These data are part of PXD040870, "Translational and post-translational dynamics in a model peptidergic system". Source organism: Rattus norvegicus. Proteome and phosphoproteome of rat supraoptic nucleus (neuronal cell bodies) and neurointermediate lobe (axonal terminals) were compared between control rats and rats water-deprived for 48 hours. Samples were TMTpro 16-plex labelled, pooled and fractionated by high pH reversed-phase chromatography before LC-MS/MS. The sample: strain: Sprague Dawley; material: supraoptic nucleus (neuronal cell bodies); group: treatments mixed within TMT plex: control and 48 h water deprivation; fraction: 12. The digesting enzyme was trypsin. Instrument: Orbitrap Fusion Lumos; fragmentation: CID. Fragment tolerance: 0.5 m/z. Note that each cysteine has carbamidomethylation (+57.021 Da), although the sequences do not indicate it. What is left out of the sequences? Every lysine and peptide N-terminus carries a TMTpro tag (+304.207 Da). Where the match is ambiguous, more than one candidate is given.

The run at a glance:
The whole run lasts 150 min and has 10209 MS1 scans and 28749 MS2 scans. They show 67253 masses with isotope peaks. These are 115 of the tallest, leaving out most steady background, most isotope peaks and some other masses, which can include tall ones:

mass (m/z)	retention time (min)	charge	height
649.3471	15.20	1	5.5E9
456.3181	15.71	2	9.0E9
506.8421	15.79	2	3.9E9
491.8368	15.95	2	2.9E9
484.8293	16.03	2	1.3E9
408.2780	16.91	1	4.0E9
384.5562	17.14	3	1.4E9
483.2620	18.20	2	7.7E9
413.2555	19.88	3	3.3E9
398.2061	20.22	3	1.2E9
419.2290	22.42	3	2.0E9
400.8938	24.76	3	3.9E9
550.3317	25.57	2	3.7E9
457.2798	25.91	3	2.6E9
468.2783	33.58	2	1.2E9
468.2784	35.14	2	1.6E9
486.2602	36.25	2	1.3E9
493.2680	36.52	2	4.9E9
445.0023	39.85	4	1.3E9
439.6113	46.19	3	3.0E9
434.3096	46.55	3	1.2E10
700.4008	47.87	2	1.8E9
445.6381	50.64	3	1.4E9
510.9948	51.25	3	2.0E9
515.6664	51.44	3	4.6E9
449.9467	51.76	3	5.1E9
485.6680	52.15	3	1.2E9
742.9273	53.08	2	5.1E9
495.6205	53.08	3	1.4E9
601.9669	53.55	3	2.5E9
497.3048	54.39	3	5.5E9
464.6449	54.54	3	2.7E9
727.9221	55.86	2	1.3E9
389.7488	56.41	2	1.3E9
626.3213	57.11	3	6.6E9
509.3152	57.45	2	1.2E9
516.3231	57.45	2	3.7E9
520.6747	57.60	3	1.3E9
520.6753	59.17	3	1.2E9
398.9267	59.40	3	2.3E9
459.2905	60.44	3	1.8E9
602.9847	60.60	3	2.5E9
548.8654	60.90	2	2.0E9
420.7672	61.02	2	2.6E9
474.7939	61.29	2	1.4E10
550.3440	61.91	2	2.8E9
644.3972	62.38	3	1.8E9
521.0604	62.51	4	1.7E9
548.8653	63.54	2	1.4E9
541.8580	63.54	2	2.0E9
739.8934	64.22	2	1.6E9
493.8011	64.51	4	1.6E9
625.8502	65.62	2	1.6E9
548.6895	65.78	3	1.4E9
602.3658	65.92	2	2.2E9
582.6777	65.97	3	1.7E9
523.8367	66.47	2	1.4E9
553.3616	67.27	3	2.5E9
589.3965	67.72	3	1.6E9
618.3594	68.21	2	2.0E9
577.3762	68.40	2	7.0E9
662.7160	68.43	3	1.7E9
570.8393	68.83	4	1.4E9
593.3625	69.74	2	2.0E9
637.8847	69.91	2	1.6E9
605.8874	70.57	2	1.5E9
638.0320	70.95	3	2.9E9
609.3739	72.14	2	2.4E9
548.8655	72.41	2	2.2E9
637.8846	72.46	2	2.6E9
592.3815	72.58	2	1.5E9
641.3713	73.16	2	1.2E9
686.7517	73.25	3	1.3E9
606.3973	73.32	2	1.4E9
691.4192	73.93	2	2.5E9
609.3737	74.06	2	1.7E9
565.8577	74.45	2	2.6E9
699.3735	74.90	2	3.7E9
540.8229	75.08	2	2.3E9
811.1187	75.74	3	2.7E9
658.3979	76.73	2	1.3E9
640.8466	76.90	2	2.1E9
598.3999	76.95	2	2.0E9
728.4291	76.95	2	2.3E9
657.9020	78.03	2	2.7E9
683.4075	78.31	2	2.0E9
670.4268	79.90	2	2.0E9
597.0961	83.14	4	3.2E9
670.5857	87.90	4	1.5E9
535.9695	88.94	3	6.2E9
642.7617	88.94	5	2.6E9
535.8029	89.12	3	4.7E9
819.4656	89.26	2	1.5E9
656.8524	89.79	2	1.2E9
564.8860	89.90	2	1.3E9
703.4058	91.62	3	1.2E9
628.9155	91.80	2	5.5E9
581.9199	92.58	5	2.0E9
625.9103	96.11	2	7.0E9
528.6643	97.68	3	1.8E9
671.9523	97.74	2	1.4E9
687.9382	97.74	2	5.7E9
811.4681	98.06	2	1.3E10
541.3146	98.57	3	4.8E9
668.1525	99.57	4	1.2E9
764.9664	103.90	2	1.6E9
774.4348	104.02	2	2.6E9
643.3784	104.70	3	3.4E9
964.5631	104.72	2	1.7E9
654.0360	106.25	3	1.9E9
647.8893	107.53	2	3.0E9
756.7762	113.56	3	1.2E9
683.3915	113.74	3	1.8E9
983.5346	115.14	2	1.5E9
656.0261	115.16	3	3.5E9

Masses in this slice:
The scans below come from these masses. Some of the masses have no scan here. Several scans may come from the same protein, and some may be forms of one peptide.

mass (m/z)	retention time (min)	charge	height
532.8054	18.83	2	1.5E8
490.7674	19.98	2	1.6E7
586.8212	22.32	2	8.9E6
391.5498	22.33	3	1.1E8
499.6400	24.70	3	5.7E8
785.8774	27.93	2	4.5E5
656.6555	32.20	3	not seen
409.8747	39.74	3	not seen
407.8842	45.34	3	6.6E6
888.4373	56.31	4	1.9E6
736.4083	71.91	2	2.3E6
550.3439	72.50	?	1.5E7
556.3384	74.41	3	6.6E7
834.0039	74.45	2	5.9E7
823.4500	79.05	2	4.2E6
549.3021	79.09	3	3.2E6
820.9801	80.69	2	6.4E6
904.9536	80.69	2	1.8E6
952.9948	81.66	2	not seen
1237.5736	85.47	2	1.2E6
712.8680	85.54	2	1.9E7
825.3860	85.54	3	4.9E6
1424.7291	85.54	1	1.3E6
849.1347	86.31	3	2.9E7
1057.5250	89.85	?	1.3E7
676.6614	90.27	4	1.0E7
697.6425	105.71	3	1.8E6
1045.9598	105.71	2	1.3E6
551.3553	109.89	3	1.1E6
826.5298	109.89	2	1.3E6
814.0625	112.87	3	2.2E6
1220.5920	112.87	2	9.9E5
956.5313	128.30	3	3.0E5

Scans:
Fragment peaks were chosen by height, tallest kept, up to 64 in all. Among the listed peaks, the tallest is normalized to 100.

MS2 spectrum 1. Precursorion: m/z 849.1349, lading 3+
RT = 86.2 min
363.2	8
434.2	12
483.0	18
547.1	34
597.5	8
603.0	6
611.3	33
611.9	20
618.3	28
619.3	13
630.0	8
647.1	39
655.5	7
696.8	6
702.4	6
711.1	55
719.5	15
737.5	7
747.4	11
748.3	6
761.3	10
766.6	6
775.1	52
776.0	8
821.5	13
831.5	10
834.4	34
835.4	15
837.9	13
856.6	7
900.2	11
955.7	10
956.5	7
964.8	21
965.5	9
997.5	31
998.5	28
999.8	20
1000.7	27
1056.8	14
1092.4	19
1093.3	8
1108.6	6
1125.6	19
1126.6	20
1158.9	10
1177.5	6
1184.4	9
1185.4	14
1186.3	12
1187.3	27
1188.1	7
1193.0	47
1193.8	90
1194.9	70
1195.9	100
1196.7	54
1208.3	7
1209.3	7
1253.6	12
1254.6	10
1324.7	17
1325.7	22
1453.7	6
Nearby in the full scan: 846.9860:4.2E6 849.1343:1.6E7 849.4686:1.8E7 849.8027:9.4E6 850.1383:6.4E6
Proposed sequence: KLNQEAQQYSEALASTR
Posterior probability: 99%
Protein: Golgi-associated plant pathogenesis-related protein 1 (Glipr2, A0A8I5ZKH6)
Peak assignments: {"y3 +STR": 363.2, "y4 +A": 434.2, "y6 +AL": 618.3, "y7 +E": 747.4, "y8 +S": 834.4, "y9 +Y": 997.5, "y10 +Q": 1125.6, "y11 +Q": 1253.6, "y12 +A": 1324.7, "y13 +E": 1453.7, "b1 +K": 737.5, "b3²⁺ +LN": 483.0, "b4²⁺ +Q": 547.1, "b5²⁺ +E": 611.3, "b6²⁺ +A": 647.1, "b7²⁺ +Q": 711.1, "b8²⁺ +Q": 775.1, "b9²⁺ +Y": 856.6, "b10²⁺ +S": 900.2, "b11²⁺ +E": 964.8, "b13²⁺ +AL": 1056.8, "b14²⁺ +A": 1092.4, "y10-NH3": 1108.6, "b11-H2O²⁺": 955.7, "b15-H2O²⁺": 1126.6, "y6 iso1": 619.3, "y7 iso1": 748.3, "y8 iso1": 835.4, "y11 iso1": 1254.6}

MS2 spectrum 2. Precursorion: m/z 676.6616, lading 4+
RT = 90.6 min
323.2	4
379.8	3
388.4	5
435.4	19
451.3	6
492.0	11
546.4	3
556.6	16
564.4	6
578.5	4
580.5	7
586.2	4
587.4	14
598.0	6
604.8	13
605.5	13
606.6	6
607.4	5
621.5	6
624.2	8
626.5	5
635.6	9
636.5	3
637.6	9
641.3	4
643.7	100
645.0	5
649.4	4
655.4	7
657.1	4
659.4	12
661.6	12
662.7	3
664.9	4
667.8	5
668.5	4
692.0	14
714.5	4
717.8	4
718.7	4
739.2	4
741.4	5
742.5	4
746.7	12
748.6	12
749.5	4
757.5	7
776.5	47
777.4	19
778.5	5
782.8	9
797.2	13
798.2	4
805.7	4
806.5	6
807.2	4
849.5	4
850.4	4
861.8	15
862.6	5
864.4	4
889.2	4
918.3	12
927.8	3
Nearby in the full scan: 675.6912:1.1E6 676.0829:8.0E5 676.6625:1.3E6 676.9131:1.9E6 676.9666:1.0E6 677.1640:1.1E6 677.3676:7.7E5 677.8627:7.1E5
Proposed sequence: IADHQIETGLLKPDLK
Posterior probability: 99%
Protein: Isoform 3 of Electrogenic sodium bicarbonate cotransporter 1 (Slc4a4, Q9JI66-3) (or a close relative)
Peak assignments: {"y1 +K": 451.3, "y2 +L": 564.4, "y4 +PD": 776.5, "y8²⁺": 746.7, "y9²⁺ +T": 797.2, "y10²⁺ +E": 861.8, "y11²⁺ +I": 918.3, "b4": 741.4, "b5²⁺ +Q": 435.4, "b6²⁺ +I": 492.0, "b7²⁺ +E": 556.6, "b9²⁺ +TG": 635.6, "b10²⁺ +L": 692.0, "b11²⁺ +L": 748.6, "b12³⁺ +K": 643.7, "y4 iso1": 777.4}

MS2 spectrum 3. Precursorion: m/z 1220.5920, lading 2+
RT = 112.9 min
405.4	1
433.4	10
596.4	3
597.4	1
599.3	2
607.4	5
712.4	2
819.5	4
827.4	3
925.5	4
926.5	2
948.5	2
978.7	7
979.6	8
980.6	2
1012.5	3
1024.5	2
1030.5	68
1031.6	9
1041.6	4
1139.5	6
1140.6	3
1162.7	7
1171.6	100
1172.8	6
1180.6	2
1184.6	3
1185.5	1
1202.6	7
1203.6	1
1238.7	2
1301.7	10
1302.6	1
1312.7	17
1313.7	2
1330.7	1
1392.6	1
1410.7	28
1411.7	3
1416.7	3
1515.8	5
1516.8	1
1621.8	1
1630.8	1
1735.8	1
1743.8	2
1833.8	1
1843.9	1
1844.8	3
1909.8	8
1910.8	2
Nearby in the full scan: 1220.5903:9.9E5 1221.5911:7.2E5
Proposed sequence: QPS[Phospho]LDVDVGDPNPDVVSFR
Posterior probability: 98%
Protein: Dual specificity calcium/calmodulin-dependent 3',5'-cyclic nucleotide phosphodiesterase 1B (Pde1b, Q01066)
Peak assignments: {"y5": 607.4, "y7 +PD": 819.5, "y9 +PN": 1030.5, "y11 +GD": 1202.6, "y12 +V": 1301.7, "y13 +D": 1416.7, "y14 +V": 1515.8, "b1 +Q": 433.4, "b5": 925.5, "b6 +V": 1024.5, "b7 +D": 1139.5, "b8 +V": 1238.7, "b10 +GD": 1410.7, "b12 +PN": 1621.8, "y9-H2O": 1012.5, "y11-H2O": 1184.6, "y18-H3PO4": 1909.8, "b3-H3PO4": 599.3, "b4-H3PO4": 712.4, "b5-H3PO4": 827.4, "b6-H3PO4": 926.5, "b7-H3PO4": 1041.6, "b10-H3PO4": 1312.7, "b10-H2O": 1392.6, "b14-H3PO4": 1735.8, "prec-H3PO4²⁺": 1171.6, "y9 iso1": 1031.6, "y11 iso1": 1203.6, "y12 iso1": 1302.6, "b10-H3PO4 iso1": 1313.7, "b10 iso1": 1411.7, "y14 iso1": 1516.8}

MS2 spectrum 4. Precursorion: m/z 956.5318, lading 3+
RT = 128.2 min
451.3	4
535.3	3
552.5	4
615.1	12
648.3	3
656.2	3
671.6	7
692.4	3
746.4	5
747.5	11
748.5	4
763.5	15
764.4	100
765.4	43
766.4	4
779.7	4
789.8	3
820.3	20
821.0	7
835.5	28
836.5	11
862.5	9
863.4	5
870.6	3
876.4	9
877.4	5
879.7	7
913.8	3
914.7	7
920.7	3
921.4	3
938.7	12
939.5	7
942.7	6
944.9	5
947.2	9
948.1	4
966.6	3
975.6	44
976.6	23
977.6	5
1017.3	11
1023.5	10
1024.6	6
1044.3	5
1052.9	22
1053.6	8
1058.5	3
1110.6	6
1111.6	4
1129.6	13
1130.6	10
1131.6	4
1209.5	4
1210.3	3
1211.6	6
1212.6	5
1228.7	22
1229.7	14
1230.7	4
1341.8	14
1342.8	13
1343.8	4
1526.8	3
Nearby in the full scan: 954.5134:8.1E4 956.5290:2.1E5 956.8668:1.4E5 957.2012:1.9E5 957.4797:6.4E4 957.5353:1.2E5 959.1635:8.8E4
Proposed sequence: MVLVDLPGVIN[Deamidated]TVTSGMAPDTK
Posterior probability: 90%
Protein: Dynamin-like GTPase OPA1, mitochondrial (Opa1, Q2TA68)
Peak assignments: {"y1 +K": 451.3, "y2 +T": 552.5, "y4 +PD": 764.4, "y5 +A": 835.5, "y6 +M": 966.6, "y7 +G": 1023.5, "y9 +TS": 1211.6, "y12 +N[Deamidated]TV": 1526.8, "y16²⁺": 947.2, "b3 +MVL": 648.3, "b4 +V": 747.5, "b5 +D": 862.5, "b6 +L": 975.6, "b8 +PG": 1129.6, "b9 +V": 1228.7, "b9²⁺": 615.1, "b10 +I": 1341.8, "b14²⁺": 879.7, "b17²⁺ +SGM": 1017.3, "b18²⁺ +A": 1052.9, "y4-H2O": 746.4, "y13²⁺ or b13-H2O²⁺": 820.3, "b4 iso1": 748.5, "y4 iso1": 765.4, "y5 iso1": 836.5, "b5 iso1": 863.4, "b6 iso1": 976.6, "y7 iso1": 1024.6, "b8 iso1": 1130.6, "y9 iso1": 1212.6, "b9 iso1": 1229.7, "b10 iso1": 1342.8}

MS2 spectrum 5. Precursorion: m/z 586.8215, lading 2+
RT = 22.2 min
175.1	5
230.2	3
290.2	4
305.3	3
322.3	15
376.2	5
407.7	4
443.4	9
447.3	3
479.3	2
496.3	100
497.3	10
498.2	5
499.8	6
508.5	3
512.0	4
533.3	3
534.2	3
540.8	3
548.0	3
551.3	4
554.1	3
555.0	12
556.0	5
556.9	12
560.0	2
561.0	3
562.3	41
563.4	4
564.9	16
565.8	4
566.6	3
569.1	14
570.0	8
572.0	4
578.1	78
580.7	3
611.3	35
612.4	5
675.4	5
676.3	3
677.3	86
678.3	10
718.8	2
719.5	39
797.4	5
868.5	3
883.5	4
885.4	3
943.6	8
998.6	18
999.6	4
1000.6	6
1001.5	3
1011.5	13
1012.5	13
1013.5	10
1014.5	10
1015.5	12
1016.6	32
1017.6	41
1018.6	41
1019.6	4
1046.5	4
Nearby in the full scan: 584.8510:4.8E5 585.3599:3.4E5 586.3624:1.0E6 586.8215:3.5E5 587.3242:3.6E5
Proposed sequence: AADDHALR
Posterior probability: 99%
Protein: Dual specificity calcium/calmodulin-dependent 3',5'-cyclic nucleotide phosphodiesterase 1B (Pde1b, Q01066)
Peak assignments: {"y1 +R": 175.1, "y4 +HAL": 496.3, "y5 +D": 611.3, "y7 +AD": 797.4, "b1 +A": 376.2, "b2 +A": 447.3, "b3 +D": 562.3, "b4 +D": 677.3, "b6 +HA": 885.4, "b6²⁺": 443.4, "b7 +L": 998.6, "y4-NH3": 479.3, "prec-H2O²⁺": 578.1, "y4 iso1": 497.3, "b3 iso1": 563.4, "y5 iso1": 612.4, "b4 iso1": 678.3, "b7 iso1": 999.6}

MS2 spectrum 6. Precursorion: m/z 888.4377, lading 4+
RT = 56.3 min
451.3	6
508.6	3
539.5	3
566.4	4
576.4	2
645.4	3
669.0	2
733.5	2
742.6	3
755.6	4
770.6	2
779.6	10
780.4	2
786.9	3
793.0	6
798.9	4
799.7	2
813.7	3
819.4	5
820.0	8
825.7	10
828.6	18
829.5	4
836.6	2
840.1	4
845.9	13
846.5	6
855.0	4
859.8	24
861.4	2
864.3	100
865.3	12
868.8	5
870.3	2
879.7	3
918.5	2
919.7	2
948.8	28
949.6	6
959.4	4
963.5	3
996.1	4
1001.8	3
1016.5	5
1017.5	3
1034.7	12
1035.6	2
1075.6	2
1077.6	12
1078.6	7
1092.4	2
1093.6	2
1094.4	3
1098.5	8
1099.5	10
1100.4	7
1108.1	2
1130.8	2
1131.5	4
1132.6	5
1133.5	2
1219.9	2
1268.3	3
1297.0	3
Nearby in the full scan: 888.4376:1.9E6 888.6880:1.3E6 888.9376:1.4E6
Proposed sequence: RDS[Phospho]SEGPPGSEGDGGGQSKPSGGGGVDK
Posterior probability: 55%
Alternatives: RDSS[Phospho]EGPPGSEGDGGGQSKPSGGGGVDK, probability 30%; RDSSEGPPGS[Phospho]EGDGGGQSKPSGGGGVDK, probability 10%
The site of the modification is ambiguous.
Protein: SNF-related serine/threonine-protein kinase (Snrk, Q63553)
Peak assignments (first sequence): {"y1 +K": 451.3, "y2 +D": 566.4, "y9": 1077.6, "y15²⁺": 948.8, "y17²⁺ +GD": 1034.7, "y18²⁺ +E": 1099.5, "y22²⁺": 1268.3, "y22³⁺": 845.9, "b2 +RD": 576.4, "b5 +S[Phospho]SE": 959.4, "b6 +G": 1016.5, "b13²⁺": 828.6, "b19³⁺": 825.7, "b3-H3PO4": 645.4, "b5-H3PO4": 861.4, "b6-H3PO4": 918.5, "y5 or b13-H3PO4²⁺": 779.6, "prec-H3PO4⁴⁺": 864.3, "b6 iso1": 1017.5, "y9 iso1": 1078.6}

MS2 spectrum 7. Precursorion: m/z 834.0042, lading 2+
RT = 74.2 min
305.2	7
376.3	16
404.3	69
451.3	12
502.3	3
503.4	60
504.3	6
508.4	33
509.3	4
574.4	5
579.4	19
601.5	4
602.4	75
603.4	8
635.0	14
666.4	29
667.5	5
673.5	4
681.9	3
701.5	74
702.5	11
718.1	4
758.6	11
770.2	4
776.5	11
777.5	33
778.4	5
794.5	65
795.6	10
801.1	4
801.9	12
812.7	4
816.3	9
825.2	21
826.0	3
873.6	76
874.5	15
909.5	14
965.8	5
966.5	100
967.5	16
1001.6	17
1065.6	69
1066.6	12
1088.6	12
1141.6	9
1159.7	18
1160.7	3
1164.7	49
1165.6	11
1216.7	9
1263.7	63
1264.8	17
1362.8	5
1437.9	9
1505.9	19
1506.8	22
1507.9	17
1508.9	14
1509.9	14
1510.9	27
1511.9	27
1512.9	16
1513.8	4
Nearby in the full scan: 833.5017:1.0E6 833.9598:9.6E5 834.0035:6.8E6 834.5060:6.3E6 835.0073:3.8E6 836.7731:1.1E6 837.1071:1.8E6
Proposed sequence: VVVVGDQSAGK
Posterior probability: 99%
Protein: Dynamin-like GTPase OPA1, mitochondrial (Opa1, Q2TA68)
Peak assignments: {"y1 +K": 451.3, "y2 +G": 508.4, "y3 +A": 579.4, "y4 +S": 666.4, "y5 +Q": 794.5, "y6 +D": 909.5, "y7 +G": 966.5, "y8 +V": 1065.6, "y9 +V": 1164.7, "y10 +V": 1263.7, "b1 +V": 404.3, "b2 +V": 503.4, "b3 +V": 602.4, "b4 +V": 701.5, "b5 +G": 758.6, "b6 +D": 873.6, "b7 +Q": 1001.6, "b8 +S": 1088.6, "b9 +A": 1159.7, "b10 +G": 1216.7, "y5-H2O": 776.5, "y5-NH3": 777.5, "b9-H2O": 1141.6, "a1": 376.3, "a3": 574.4, "a4": 673.5, "prec-H2O²⁺": 825.2, "b2 iso1": 504.3, "y2 iso1": 509.3, "b3 iso1": 603.4, "y4 iso1": 667.5, "b4 iso1": 702.5, "y5-NH3 iso1": 778.4, "y5 iso1": 795.6, "b6 iso1": 874.5, "y7 iso1": 967.5, "y8 iso1": 1066.6, "b9 iso1": 1160.7, "y9 iso1": 1165.6, "y10 iso1": 1264.8}

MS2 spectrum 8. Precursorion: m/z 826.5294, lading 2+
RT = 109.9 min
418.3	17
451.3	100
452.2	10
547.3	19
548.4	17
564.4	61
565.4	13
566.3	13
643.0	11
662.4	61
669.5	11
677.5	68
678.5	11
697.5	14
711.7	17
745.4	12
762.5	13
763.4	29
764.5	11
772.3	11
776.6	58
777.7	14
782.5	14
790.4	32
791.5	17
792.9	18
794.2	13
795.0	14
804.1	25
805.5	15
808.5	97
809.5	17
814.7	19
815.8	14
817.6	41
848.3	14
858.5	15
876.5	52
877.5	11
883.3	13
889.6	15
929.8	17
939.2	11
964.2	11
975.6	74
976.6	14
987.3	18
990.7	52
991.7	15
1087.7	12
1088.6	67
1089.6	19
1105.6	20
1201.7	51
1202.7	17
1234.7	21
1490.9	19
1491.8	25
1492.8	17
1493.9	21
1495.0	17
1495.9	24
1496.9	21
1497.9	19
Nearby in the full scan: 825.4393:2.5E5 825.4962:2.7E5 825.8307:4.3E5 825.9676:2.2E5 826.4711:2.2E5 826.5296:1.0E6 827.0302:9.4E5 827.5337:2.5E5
Proposed sequence: LEDTIVLIK
Posterior probability: 99%
Protein: Protein arginine N-methyltransferase 3 (Prmt3, O70467)
Peak assignments: {"y1 +K": 451.3, "y2 +I": 564.4, "y3 +L": 677.5, "y4 +V": 776.6, "y5 +I": 889.6, "y6 +T": 990.7, "y7 +D": 1105.6, "y8 +E": 1234.7, "b1 +L": 418.3, "b2 +E": 547.3, "b3 +D": 662.4, "b4 +T": 763.4, "b5 +I": 876.5, "b6 +V": 975.6, "b7 +L": 1088.6, "b8 +I": 1201.7, "y7-H2O": 1087.7, "b4-H2O": 745.4, "b5-H2O": 858.5, "prec-H2O²⁺": 817.6, "y1 iso1": 452.2, "y2 iso1": 565.4, "y3 iso1": 678.5, "b4 iso1": 764.5, "y4 iso1": 777.7, "b5 iso1": 877.5, "b6 iso1": 976.6, "y6 iso1": 991.7, "b7 iso1": 1089.6, "b8 iso1": 1202.7}

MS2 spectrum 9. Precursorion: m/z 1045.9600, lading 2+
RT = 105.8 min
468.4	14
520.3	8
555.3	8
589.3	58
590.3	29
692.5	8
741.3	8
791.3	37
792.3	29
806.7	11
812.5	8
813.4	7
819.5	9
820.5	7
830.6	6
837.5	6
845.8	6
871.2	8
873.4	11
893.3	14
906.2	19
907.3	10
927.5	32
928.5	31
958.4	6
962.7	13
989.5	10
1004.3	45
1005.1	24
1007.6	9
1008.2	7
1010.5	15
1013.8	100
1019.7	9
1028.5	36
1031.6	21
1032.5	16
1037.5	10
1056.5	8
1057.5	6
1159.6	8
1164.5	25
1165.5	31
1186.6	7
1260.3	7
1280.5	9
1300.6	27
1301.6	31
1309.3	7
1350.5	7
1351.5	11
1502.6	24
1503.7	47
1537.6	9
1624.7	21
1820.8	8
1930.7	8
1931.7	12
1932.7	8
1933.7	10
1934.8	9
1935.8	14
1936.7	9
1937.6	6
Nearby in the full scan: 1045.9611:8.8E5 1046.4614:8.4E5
Proposed sequence: YSWADEEDSDWMPR
Posterior probability: 99%
Protein: Pro-thyrotropin-releasing hormone (Trh, P01150)
Peak assignments: {"y4": 589.3, "y6 +SD": 791.3, "y9 +EED": 1164.5, "y11 +AD": 1350.5, "b1 +Y": 468.4, "b2 +S": 555.3, "b3 +W": 741.3, "b4 +A": 812.5, "b5 +D": 927.5, "b6 +E": 1056.5, "b8 +ED": 1300.6, "b10 +SD": 1502.6, "a6": 1028.5, "y4 iso1": 590.3, "b6 iso1": 1057.5}

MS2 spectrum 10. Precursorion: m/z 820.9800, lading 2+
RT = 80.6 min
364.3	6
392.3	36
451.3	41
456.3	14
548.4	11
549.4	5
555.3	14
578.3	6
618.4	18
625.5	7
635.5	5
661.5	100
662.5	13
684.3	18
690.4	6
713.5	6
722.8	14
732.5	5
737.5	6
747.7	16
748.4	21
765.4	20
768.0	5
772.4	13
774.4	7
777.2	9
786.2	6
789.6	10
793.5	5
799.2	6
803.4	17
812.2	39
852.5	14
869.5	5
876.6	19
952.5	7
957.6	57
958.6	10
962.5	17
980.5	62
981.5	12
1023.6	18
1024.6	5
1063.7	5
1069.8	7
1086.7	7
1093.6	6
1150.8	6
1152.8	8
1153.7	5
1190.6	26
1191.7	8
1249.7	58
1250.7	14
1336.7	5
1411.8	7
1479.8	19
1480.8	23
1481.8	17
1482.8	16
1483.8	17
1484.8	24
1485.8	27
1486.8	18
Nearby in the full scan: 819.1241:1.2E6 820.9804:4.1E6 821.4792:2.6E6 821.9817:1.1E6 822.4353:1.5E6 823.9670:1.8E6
Proposed sequence: SPEFSQPLK
Posterior probability: 99%
Protein: Thioredoxin-related transmembrane protein 1 (Tmx1, A0A8I6A1Z5)
Peak assignments: {"y1 +K": 451.3, "y3 +PL": 661.5, "y4 +Q": 789.6, "y5 +S": 876.6, "y6 +F": 1023.6, "y7 +E": 1152.8, "y8 +P": 1249.7, "y8²⁺": 625.5, "b1 +S": 392.3, "b3 +PE": 618.4, "b4 +F": 765.4, "b5 +S": 852.5, "b6 +Q": 980.5, "b8 +PL": 1190.6, "y4-NH3": 772.4, "b6-H2O": 962.5, "a1": 364.3, "a4": 737.5, "a6": 952.5, "prec-H2O²⁺": 812.2, "y3 iso1": 662.5, "b6 iso1": 981.5, "y6 iso1": 1024.6, "y7 iso1": 1153.7, "b8 iso1": 1191.7, "y8 iso1": 1250.7}

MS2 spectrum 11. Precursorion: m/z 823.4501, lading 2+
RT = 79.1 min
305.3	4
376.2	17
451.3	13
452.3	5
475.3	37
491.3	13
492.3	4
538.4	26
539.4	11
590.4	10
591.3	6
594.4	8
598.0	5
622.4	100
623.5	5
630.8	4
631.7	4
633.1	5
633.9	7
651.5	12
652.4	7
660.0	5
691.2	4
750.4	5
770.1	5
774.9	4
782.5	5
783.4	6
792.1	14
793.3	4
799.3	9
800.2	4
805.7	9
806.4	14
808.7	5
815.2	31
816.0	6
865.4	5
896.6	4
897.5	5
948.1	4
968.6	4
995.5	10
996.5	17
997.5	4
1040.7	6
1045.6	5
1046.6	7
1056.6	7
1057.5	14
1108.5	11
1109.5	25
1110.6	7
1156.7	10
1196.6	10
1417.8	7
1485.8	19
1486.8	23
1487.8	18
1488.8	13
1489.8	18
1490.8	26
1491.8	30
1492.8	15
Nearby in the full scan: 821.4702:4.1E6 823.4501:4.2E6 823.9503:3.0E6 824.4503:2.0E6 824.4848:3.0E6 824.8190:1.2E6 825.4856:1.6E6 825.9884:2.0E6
Proposed sequence: GEVCNMISK
Posterior probability: 99%
Protein: Centromere/kinetochore protein zw10 homolog (Zw10, Q4V8C2)
Peak assignments: {"y1 +K": 451.3, "y2 +S": 538.4, "y3 +I": 651.5, "y4 +M": 782.5, "y5 +N": 896.6, "y6 +C": 1056.6, "b2 +GE": 491.3, "b3 +V": 590.4, "b4 +C": 750.4, "b6 +NM": 995.5, "b7 +I": 1108.5, "y8-H2O²⁺": 633.9, "y1 iso1": 452.3, "b2 iso1": 492.3, "y2 iso1": 539.4}

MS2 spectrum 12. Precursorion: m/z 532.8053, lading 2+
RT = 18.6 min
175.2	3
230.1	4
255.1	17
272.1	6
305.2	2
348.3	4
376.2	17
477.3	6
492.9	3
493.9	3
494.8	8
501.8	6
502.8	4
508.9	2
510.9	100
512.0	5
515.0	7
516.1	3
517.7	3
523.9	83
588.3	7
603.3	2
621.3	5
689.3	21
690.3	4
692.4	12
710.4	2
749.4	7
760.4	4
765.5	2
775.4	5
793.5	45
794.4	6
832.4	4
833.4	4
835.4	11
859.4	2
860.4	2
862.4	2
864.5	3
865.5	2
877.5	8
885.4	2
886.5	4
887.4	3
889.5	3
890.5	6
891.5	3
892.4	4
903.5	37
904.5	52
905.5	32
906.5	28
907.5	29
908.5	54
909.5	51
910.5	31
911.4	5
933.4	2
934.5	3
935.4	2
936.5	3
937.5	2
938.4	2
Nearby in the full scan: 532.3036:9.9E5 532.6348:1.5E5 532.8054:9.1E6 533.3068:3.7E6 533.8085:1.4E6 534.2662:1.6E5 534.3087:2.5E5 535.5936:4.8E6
Proposed sequence: ATGSATPR
Posterior probability: 99%
Protein: H1.3 linker histone, cluster member (H4f3, M0R7B4)
Peak assignments: {"y1 +R": 175.2, "y2 +P": 272.1, "y6": 588.3, "y7 +T": 689.3, "b1 +A": 376.2, "b2 +T": 477.3, "b4 +GS": 621.3, "b5 +A": 692.4, "b6 +T": 793.5, "b7 +P": 890.5, "y2-NH3": 255.1, "b4-H2O": 603.3, "b6-H2O": 775.4, "a1": 348.3, "a6": 765.5, "prec-H2O²⁺": 523.9, "y7 iso1": 690.3, "b6 iso1": 794.4, "b7 iso1": 891.5}

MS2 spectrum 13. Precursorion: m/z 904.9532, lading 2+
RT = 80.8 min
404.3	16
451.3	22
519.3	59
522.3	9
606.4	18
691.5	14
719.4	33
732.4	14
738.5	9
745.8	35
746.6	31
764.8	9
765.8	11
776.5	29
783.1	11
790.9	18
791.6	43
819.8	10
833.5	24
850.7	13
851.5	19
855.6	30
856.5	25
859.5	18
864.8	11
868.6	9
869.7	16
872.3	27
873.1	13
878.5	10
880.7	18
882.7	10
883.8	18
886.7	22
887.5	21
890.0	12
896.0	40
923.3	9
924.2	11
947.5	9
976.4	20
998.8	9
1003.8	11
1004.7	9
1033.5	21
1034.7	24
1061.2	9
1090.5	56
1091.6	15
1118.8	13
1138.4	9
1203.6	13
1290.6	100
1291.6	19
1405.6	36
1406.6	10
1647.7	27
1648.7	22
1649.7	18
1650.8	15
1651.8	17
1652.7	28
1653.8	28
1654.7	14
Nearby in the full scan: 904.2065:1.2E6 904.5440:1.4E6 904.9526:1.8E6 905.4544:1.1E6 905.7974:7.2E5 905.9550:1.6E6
Proposed sequence: VDSLGGPCCSLSPR
Posterior probability: 99%
Protein: Similar to FLJ00414 protein (Predicted), isoform CRA_b (RGD1304675_predicted, A6IUN1)
Peak assignments: {"y8": 976.4, "y9 +G": 1033.5, "y10 +G": 1090.5, "y11 +L": 1203.6, "y12 +S": 1290.6, "y13 +D": 1405.6, "b1 +V": 404.3, "b2 +D": 519.3, "b3 +S": 606.4, "b5 +LG": 776.5, "b6 +G": 833.5, "a4": 691.5, "b4 or y6": 719.4, "prec-H2O²⁺": 896.0, "y10 iso1": 1091.6, "y12 iso1": 1291.6, "y13 iso1": 1406.6}

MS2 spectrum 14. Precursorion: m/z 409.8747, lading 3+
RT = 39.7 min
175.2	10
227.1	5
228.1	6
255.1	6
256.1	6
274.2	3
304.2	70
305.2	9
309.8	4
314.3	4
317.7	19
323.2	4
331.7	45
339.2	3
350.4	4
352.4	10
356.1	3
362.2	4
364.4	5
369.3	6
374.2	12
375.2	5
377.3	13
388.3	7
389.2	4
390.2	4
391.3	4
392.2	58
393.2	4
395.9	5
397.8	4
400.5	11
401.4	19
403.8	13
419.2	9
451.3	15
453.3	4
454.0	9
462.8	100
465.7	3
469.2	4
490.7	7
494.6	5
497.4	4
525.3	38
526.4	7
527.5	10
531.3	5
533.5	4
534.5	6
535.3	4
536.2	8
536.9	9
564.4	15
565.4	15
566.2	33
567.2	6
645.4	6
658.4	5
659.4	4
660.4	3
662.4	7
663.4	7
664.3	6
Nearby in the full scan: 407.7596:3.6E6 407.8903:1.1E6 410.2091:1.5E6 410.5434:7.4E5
Proposed sequence: GYHFDER
Posterior probability: 95%
Protein: Ectonucleoside triphosphate diphosphohydrolase 2 (Entpd2, O35795)
Peak assignments: {"y1 +R": 175.2, "y2 +E": 304.2, "y3 +D": 419.2, "y4 +F": 566.2, "y5²⁺ +H": 352.4, "b1 +G": 362.2, "b2 +Y": 525.3, "b3 +H": 662.4, "b3²⁺": 331.7, "b5²⁺ +FD": 462.8, "b6²⁺ +E": 527.5, "a2": 497.4, "b2 iso1": 526.4, "y4 iso1": 567.2}

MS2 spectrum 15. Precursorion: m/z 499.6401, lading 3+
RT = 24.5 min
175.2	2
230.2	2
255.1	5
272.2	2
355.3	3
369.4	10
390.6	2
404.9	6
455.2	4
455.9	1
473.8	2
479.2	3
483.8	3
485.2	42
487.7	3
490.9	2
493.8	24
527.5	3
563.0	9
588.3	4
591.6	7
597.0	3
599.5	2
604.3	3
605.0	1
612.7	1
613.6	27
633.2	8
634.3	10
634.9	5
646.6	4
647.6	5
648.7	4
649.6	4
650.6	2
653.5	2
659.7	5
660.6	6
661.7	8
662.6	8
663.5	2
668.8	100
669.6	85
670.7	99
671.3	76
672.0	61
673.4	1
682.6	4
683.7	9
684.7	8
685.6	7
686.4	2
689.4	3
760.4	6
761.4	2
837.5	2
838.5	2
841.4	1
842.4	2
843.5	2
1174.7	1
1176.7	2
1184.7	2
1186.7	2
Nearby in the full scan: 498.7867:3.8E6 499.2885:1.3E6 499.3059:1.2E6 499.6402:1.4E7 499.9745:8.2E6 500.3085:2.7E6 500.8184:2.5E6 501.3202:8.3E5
Against scan 12, this peptide measures about 432.30 Da heavier. The peaks in common include that scan's y2, y6 and y7.
Proposed sequence: KATGSATPR
Posterior probability: 99%
Protein: H1.3 linker histone, cluster member (H4f3, M0R7B4)
Peak assignments: {"y2 +PR": 272.2, "y6": 588.3, "y7 +T": 689.4, "y8 +A": 760.4, "b1²⁺ +K": 369.4, "b2²⁺ +A": 404.9, "b4²⁺ +TG": 483.8, "b5²⁺ +S": 527.5, "b6²⁺ +A": 563.0, "b7²⁺ +T": 613.6, "b8²⁺ +P": 661.7, "y2-NH3": 255.1, "y3-H2O": 355.3, "prec-H2O³⁺": 493.8, "y8 iso1": 761.4}

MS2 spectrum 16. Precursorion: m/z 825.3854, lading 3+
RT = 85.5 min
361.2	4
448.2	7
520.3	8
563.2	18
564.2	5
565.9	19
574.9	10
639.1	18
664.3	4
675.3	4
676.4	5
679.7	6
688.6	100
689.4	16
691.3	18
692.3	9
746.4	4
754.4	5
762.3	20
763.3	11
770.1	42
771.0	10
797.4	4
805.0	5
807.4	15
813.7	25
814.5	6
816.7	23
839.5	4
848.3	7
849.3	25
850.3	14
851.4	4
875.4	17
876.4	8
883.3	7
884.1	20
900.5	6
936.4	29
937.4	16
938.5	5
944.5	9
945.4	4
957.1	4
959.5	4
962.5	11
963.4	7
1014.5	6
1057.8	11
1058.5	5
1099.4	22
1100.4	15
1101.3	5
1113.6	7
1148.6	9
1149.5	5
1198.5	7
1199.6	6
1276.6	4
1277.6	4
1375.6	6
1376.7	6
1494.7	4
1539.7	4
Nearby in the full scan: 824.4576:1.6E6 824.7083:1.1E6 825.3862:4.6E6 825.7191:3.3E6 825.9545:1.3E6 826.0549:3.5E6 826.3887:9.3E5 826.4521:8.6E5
Proposed sequence: TNPEESWQVYSSAQDSEGR
Posterior probability: 99%
Protein: Noelin (Olfm1, Q62609)
Peak assignments: {"y3 +EGR": 361.2, "y4 +S": 448.2, "y5 +D": 563.2, "y6 +Q": 691.3, "y7 +A": 762.3, "y8 +S": 849.3, "y9 +S": 936.4, "y10 +Y": 1099.4, "y11 +V": 1198.5, "y12²⁺ +Q": 664.3, "b2 +TN": 520.3, "b4 +PE": 746.4, "b5 +E": 875.4, "b6 +S": 962.5, "b7 +W": 1148.6, "b7²⁺": 574.9, "b8 +Q": 1276.6, "b9 +V": 1375.6, "b9²⁺": 688.6, "b10²⁺ +Y": 770.1, "b11²⁺ +S": 813.7, "b16²⁺": 1057.8, "y13-H2O": 1494.7, "b6-H2O": 944.5, "y5 iso1": 564.2, "y6 iso1": 692.3, "y7 iso1": 763.3, "y8 iso1": 850.3, "b5 iso1": 876.4, "y9 iso1": 937.4, "b6 iso1": 963.4, "y10 iso1": 1100.4, "b7 iso1": 1149.5, "y11 iso1": 1199.6, "b8 iso1": 1277.6, "b9 iso1": 1376.7}

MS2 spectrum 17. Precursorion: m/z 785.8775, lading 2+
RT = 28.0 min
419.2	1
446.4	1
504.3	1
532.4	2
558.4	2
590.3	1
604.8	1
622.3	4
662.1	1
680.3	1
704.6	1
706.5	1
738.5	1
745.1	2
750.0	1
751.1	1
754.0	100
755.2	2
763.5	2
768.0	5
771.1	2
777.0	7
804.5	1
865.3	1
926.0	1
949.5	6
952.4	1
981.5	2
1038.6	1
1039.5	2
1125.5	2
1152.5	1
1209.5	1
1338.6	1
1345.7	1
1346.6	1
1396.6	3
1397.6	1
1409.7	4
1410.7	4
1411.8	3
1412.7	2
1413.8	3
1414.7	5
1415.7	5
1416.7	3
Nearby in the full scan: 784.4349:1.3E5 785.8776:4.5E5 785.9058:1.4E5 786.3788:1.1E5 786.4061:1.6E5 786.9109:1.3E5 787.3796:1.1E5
Proposed sequence: GGISSGGEGM[Oxidation]QDR
Posterior probability: 90%
Protein: A-kinase anchor protein 8 (Akap8, Q63014)
Peak assignments: {"y5": 622.3, "y10": 1039.5, "b6": 763.5, "b8 +GE": 949.5, "b12": 1396.6, "prec-H2O²⁺": 777.0, "b12 iso1": 1397.6}

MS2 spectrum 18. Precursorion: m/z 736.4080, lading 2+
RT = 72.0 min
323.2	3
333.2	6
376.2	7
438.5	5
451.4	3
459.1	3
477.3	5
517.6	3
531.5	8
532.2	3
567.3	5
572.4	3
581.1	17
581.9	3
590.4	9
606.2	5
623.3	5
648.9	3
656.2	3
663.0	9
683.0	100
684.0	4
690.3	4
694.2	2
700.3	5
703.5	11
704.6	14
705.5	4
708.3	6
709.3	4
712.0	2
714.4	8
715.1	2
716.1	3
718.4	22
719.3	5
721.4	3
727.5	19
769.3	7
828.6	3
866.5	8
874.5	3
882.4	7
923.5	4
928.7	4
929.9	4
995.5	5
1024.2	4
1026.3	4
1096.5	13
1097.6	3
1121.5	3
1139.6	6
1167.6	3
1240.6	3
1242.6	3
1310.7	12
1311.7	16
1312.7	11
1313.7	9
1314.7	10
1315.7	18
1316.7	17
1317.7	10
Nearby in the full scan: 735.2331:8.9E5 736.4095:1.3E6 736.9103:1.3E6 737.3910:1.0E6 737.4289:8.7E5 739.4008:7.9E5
Proposed sequence: ATILYGSETGR
Posterior probability: 99%
Protein: Nitric oxide synthase 3 (Nos3, Q62600)
Peak assignments: {"y3 +TGR": 333.2, "y6 +GSE": 606.2, "y7 +Y": 769.3, "y8 +L": 882.4, "y9 +I": 995.5, "y10 +T": 1096.5, "b1 +A": 376.2, "b2 +T": 477.3, "b3 +I": 590.4, "b4 +L": 703.5, "b5 +Y": 866.5, "b6 +G": 923.5, "b8 +SE": 1139.6, "b9 +T": 1240.6, "y5-NH3": 532.2, "b3-H2O": 572.4, "b8-H2O": 1121.5, "prec-H2O²⁺": 727.5, "y10 iso1": 1097.6}

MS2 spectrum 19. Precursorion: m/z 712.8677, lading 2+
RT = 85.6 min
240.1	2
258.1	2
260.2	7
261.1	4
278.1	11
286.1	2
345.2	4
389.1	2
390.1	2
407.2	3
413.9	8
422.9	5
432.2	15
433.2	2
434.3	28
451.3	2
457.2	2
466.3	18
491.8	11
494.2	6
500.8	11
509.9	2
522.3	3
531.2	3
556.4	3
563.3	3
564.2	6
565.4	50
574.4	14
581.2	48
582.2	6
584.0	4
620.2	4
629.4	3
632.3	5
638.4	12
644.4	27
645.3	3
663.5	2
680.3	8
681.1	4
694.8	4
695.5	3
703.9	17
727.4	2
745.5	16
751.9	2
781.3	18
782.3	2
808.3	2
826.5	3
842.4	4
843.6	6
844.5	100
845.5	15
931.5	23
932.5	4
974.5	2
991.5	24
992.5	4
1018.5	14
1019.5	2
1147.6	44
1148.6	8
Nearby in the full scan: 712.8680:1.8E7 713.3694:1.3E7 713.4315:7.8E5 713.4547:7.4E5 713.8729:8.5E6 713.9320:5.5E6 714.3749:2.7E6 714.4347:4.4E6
Proposed sequence: EPITVSSEQM
Posterior probability: 99%
Protein: Carbonic anhydrase 2 (Ca2, P27139)
Peak assignments: {"y2 +QM": 278.1, "y3 +E": 407.2, "y4 +S": 494.2, "y5 +S": 581.2, "y6 +V": 680.3, "y7 +T": 781.3, "y9 +PI": 991.5, "b1 +E": 434.3, "b2 +P": 531.2, "b3 +I": 644.4, "b4 +T": 745.5, "b5 +V": 844.5, "b6 +S": 931.5, "b7 +S": 1018.5, "b8 +E": 1147.6, "y2-H2O": 260.2, "y3-H2O": 389.1, "y3-NH3": 390.1, "y5-H2O": 563.3, "y5-NH3": 564.2, "y9-NH3": 974.5, "b4-H2O": 727.4, "b5-H2O": 826.5, "prec-H2O²⁺": 703.9, "y5 iso1": 582.2, "b3 iso1": 645.3, "y6 iso1": 681.1, "y7 iso1": 782.3, "b5 iso1": 845.5, "b6 iso1": 932.5, "y9 iso1": 992.5, "b7 iso1": 1019.5, "b8 iso1": 1148.6}

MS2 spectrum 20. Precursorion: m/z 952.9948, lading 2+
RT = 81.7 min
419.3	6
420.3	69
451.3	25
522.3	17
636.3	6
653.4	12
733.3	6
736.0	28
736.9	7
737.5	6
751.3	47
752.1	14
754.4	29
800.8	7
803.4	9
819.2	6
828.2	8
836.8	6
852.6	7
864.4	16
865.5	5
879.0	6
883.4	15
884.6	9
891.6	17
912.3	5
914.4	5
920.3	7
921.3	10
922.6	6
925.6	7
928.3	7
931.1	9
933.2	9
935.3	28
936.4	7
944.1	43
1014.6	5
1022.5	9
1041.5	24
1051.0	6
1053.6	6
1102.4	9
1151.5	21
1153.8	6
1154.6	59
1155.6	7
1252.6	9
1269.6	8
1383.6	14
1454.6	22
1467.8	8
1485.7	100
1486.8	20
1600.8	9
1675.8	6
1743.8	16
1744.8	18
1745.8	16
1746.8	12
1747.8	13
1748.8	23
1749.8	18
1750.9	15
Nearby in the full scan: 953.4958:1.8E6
Proposed sequence: N[Deamidated]SEDLSAETMAK
Posterior probability: 98%
Protein: Protein phosphatase methylesterase 1 (Ppme1, Q4FZT2)
Peak assignments: {"y1 +K": 451.3, "y2 +A": 522.3, "y3 +M": 653.4, "y4 +T": 754.4, "y5 +E": 883.4, "y7 +SA": 1041.5, "y8 +L": 1154.6, "y9 +D": 1269.6, "y11 +SE": 1485.7, "b1 +N[Deamidated]": 420.3, "b3 +SE": 636.3, "b4 +D": 751.3, "b5 +L": 864.4, "b7 +SA": 1022.5, "b8 +E": 1151.5, "b9 +T": 1252.6, "b10 +M": 1383.6, "b11 +A": 1454.6, "y4-NH3": 737.5, "y11-H2O": 1467.8, "b4-H2O": 733.3, "prec-H2O²⁺": 944.1, "b4 iso1": 752.1, "y5 iso1": 884.6, "y8 iso1": 1155.6, "y11 iso1": 1486.8}

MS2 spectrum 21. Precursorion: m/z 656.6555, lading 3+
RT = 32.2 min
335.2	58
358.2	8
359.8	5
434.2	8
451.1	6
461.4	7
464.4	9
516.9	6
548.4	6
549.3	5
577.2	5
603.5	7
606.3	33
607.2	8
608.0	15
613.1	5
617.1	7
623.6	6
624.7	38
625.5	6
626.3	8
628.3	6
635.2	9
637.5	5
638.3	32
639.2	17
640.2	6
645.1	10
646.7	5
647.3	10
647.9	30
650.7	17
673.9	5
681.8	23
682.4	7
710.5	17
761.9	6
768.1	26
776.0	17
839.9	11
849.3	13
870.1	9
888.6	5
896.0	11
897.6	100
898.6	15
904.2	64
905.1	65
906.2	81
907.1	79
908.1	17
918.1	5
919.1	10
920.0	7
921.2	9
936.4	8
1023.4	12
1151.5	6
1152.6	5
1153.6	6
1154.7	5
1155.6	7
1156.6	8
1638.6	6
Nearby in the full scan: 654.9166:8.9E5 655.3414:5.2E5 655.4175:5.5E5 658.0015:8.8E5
Proposed sequence: EGGR[Methyl]GGISSGGEGMQDR
Posterior probability: 80%
Alternatives: other, probability 20%
Protein: A-kinase anchor protein 8 (Akap8, Q63014), if the peptide is right
Peak assignments: {"y5": 606.3, "y8 +GGE": 849.3, "y9 +S": 936.4, "y10 +S": 1023.4, "y16²⁺": 768.1, "b1 +E": 434.2, "b3 +GG": 548.4, "b4²⁺ +R[Methyl]": 359.8, "b8²⁺": 516.9, "b12²⁺": 681.8, "b13²⁺ +G": 710.5, "b14²⁺ +M": 776.0, "b15²⁺ +Q": 839.9, "b16²⁺ +D": 897.6, "b7-H2O²⁺": 464.4, "prec-H2O³⁺": 650.7, "y5 iso1": 607.2}

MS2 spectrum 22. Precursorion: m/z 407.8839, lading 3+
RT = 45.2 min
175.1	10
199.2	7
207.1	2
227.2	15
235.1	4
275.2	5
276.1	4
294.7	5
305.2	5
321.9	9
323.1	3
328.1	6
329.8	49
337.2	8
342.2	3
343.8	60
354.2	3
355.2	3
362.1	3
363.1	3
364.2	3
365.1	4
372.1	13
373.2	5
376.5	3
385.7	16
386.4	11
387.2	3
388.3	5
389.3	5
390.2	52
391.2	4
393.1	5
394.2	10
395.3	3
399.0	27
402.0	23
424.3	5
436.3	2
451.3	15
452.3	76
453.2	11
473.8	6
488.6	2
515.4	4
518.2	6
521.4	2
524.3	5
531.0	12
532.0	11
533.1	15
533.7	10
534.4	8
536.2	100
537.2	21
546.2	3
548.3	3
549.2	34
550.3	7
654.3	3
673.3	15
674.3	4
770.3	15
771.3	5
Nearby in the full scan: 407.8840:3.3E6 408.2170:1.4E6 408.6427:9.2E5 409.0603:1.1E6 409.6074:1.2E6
Proposed sequence: FPHEMTR
Posterior probability: 98%
Protein: SKI3 subunit of superkiller complex (Skic3, D3ZL50)
Peak assignments: {"y1 +R": 175.1, "y4 +EMT": 536.2, "y5 +H": 673.3, "y5²⁺": 337.2, "y6 +P": 770.3, "y6²⁺": 385.7, "b1 +F": 452.3, "b2 +P": 549.2, "b3²⁺ +H": 343.8, "b5²⁺ +EM": 473.8, "b6²⁺ +T": 524.3, "y3-NH3": 390.2, "a1": 424.3, "a2": 521.4, "prec-H2O³⁺": 402.0, "y3-NH3 iso1": 391.2, "b1 iso1": 453.2, "y4 iso1": 537.2, "b2 iso1": 550.3, "y5 iso1": 674.3, "y6 iso1": 771.3}

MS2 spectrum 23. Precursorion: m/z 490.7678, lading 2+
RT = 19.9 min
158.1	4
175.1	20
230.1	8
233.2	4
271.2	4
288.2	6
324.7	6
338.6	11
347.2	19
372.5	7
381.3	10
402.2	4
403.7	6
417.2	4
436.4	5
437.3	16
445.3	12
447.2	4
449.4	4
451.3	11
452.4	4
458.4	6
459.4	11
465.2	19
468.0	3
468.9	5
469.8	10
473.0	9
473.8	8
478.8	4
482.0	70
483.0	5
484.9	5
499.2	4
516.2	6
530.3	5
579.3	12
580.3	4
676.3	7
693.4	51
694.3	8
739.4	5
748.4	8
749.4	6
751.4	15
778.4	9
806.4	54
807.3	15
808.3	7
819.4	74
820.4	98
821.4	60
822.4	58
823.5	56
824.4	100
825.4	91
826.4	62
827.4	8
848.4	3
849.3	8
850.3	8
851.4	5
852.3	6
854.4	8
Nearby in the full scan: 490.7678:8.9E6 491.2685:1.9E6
Proposed sequence: CGGAVGR
Posterior probability: 60%
Alternatives: other, probability 40%
Protein: Thioredoxin-related transmembrane protein 1 (Tmx1, A0A8I6A1Z5), if the peptide is right
Peak assignments: {"y1 +R": 175.1, "y4 +AVG": 402.2, "y5 +G": 459.4, "y5²⁺": 230.1, "y6 +G": 516.2, "b1 +C": 465.2, "b3 +GG": 579.3, "b5 +AV": 749.4, "b6 +G": 806.4, "y1-NH3": 158.1, "y6-NH3": 499.2, "a1": 437.3, "a6": 778.4, "prec-H2O²⁺": 482.0, "b3 iso1": 580.3, "b6 iso1": 807.3}

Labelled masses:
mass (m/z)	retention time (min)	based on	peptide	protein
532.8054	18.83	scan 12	ATGSATPR	H4f3
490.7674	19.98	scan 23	CGGAVGR (uncertain)	Tmx1, if the peptide is right
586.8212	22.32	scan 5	AADDHALR	Pde1b
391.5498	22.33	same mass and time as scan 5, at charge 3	AADDHALR	Pde1b
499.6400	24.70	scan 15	KATGSATPR	H4f3
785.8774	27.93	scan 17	GGISSGGEGM[Oxidation]QDR	Akap8
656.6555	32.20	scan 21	EGGR[Methyl]GGISSGGEGMQDR (uncertain)	Akap8, if the peptide is right
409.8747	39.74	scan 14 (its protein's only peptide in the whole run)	GYHFDER	Entpd2 (rests on one peptide)
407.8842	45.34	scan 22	FPHEMTR	Skic3
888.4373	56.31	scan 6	RDS[Phospho]SEGPPGSEGDGGGQSKPSGGGGVDK (site uncertain)	Snrk
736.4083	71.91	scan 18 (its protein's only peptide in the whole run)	ATILYGSETGR	Nos3 (rests on one peptide)
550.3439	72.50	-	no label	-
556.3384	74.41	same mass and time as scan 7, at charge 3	VVVVGDQSAGK	Opa1
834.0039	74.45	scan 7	VVVVGDQSAGK	Opa1
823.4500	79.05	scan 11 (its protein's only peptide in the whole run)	GEVCNMISK	Zw10 (rests on one peptide)
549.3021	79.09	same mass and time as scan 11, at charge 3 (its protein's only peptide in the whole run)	GEVCNMISK	Zw10 (rests on one peptide)
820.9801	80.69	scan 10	SPEFSQPLK	Tmx1
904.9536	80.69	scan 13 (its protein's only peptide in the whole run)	VDSLGGPCCSLSPR	Similar to FLJ00414 protein (Predicted), isoform CRA_b (A6IUN1) (rests on one peptide)
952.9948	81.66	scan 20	N[Deamidated]SEDLSAETMAK	Ppme1
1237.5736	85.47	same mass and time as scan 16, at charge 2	TNPEESWQVYSSAQDSEGR	Olfm1
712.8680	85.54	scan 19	EPITVSSEQM	Ca2
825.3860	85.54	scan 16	TNPEESWQVYSSAQDSEGR	Olfm1
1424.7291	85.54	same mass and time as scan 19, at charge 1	EPITVSSEQM	Ca2
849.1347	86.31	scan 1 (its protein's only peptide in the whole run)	KLNQEAQQYSEALASTR	Glipr2 (rests on one peptide)
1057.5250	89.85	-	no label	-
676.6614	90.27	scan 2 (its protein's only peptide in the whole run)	IADHQIETGLLKPDLK	Slc4a4 (or a close relative) (rests on one peptide)
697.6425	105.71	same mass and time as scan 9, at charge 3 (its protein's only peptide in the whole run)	YSWADEEDSDWMPR	Trh (rests on one peptide)
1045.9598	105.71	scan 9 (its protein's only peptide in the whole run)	YSWADEEDSDWMPR	Trh (rests on one peptide)
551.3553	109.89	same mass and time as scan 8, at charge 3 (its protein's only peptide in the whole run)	LEDTIVLIK	Prmt3 (rests on one peptide)
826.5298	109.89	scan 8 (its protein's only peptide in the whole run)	LEDTIVLIK	Prmt3 (rests on one peptide)
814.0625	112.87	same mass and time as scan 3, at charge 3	QPS[Phospho]LDVDVGDPNPDVVSFR	Pde1b
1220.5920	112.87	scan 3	QPS[Phospho]LDVDVGDPNPDVVSFR	Pde1b
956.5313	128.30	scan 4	MVLVDLPGVIN[Deamidated]TVTSGMAPDTK	Opa1

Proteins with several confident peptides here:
- Scans 3 and 5: 2 peptides of Dual specificity calcium/calmodulin-dependent 3',5'-cyclic nucleotide phosphodiesterase 1B (Pde1b, Q01066). These scans cover residues 173-180 and 463-481 of its 535 residues.
- Scans 4 and 7: 2 peptides of Dynamin-like GTPase OPA1, mitochondrial (Opa1, Q2TA68). These scans cover residues 291-301 and 394-415 of its 960 residues.
- Scans 12 and 15: 2 peptides of H1.3 linker histone, cluster member (H4f3, M0R7B4). These scans cover residues 141-149 of its 220 residues.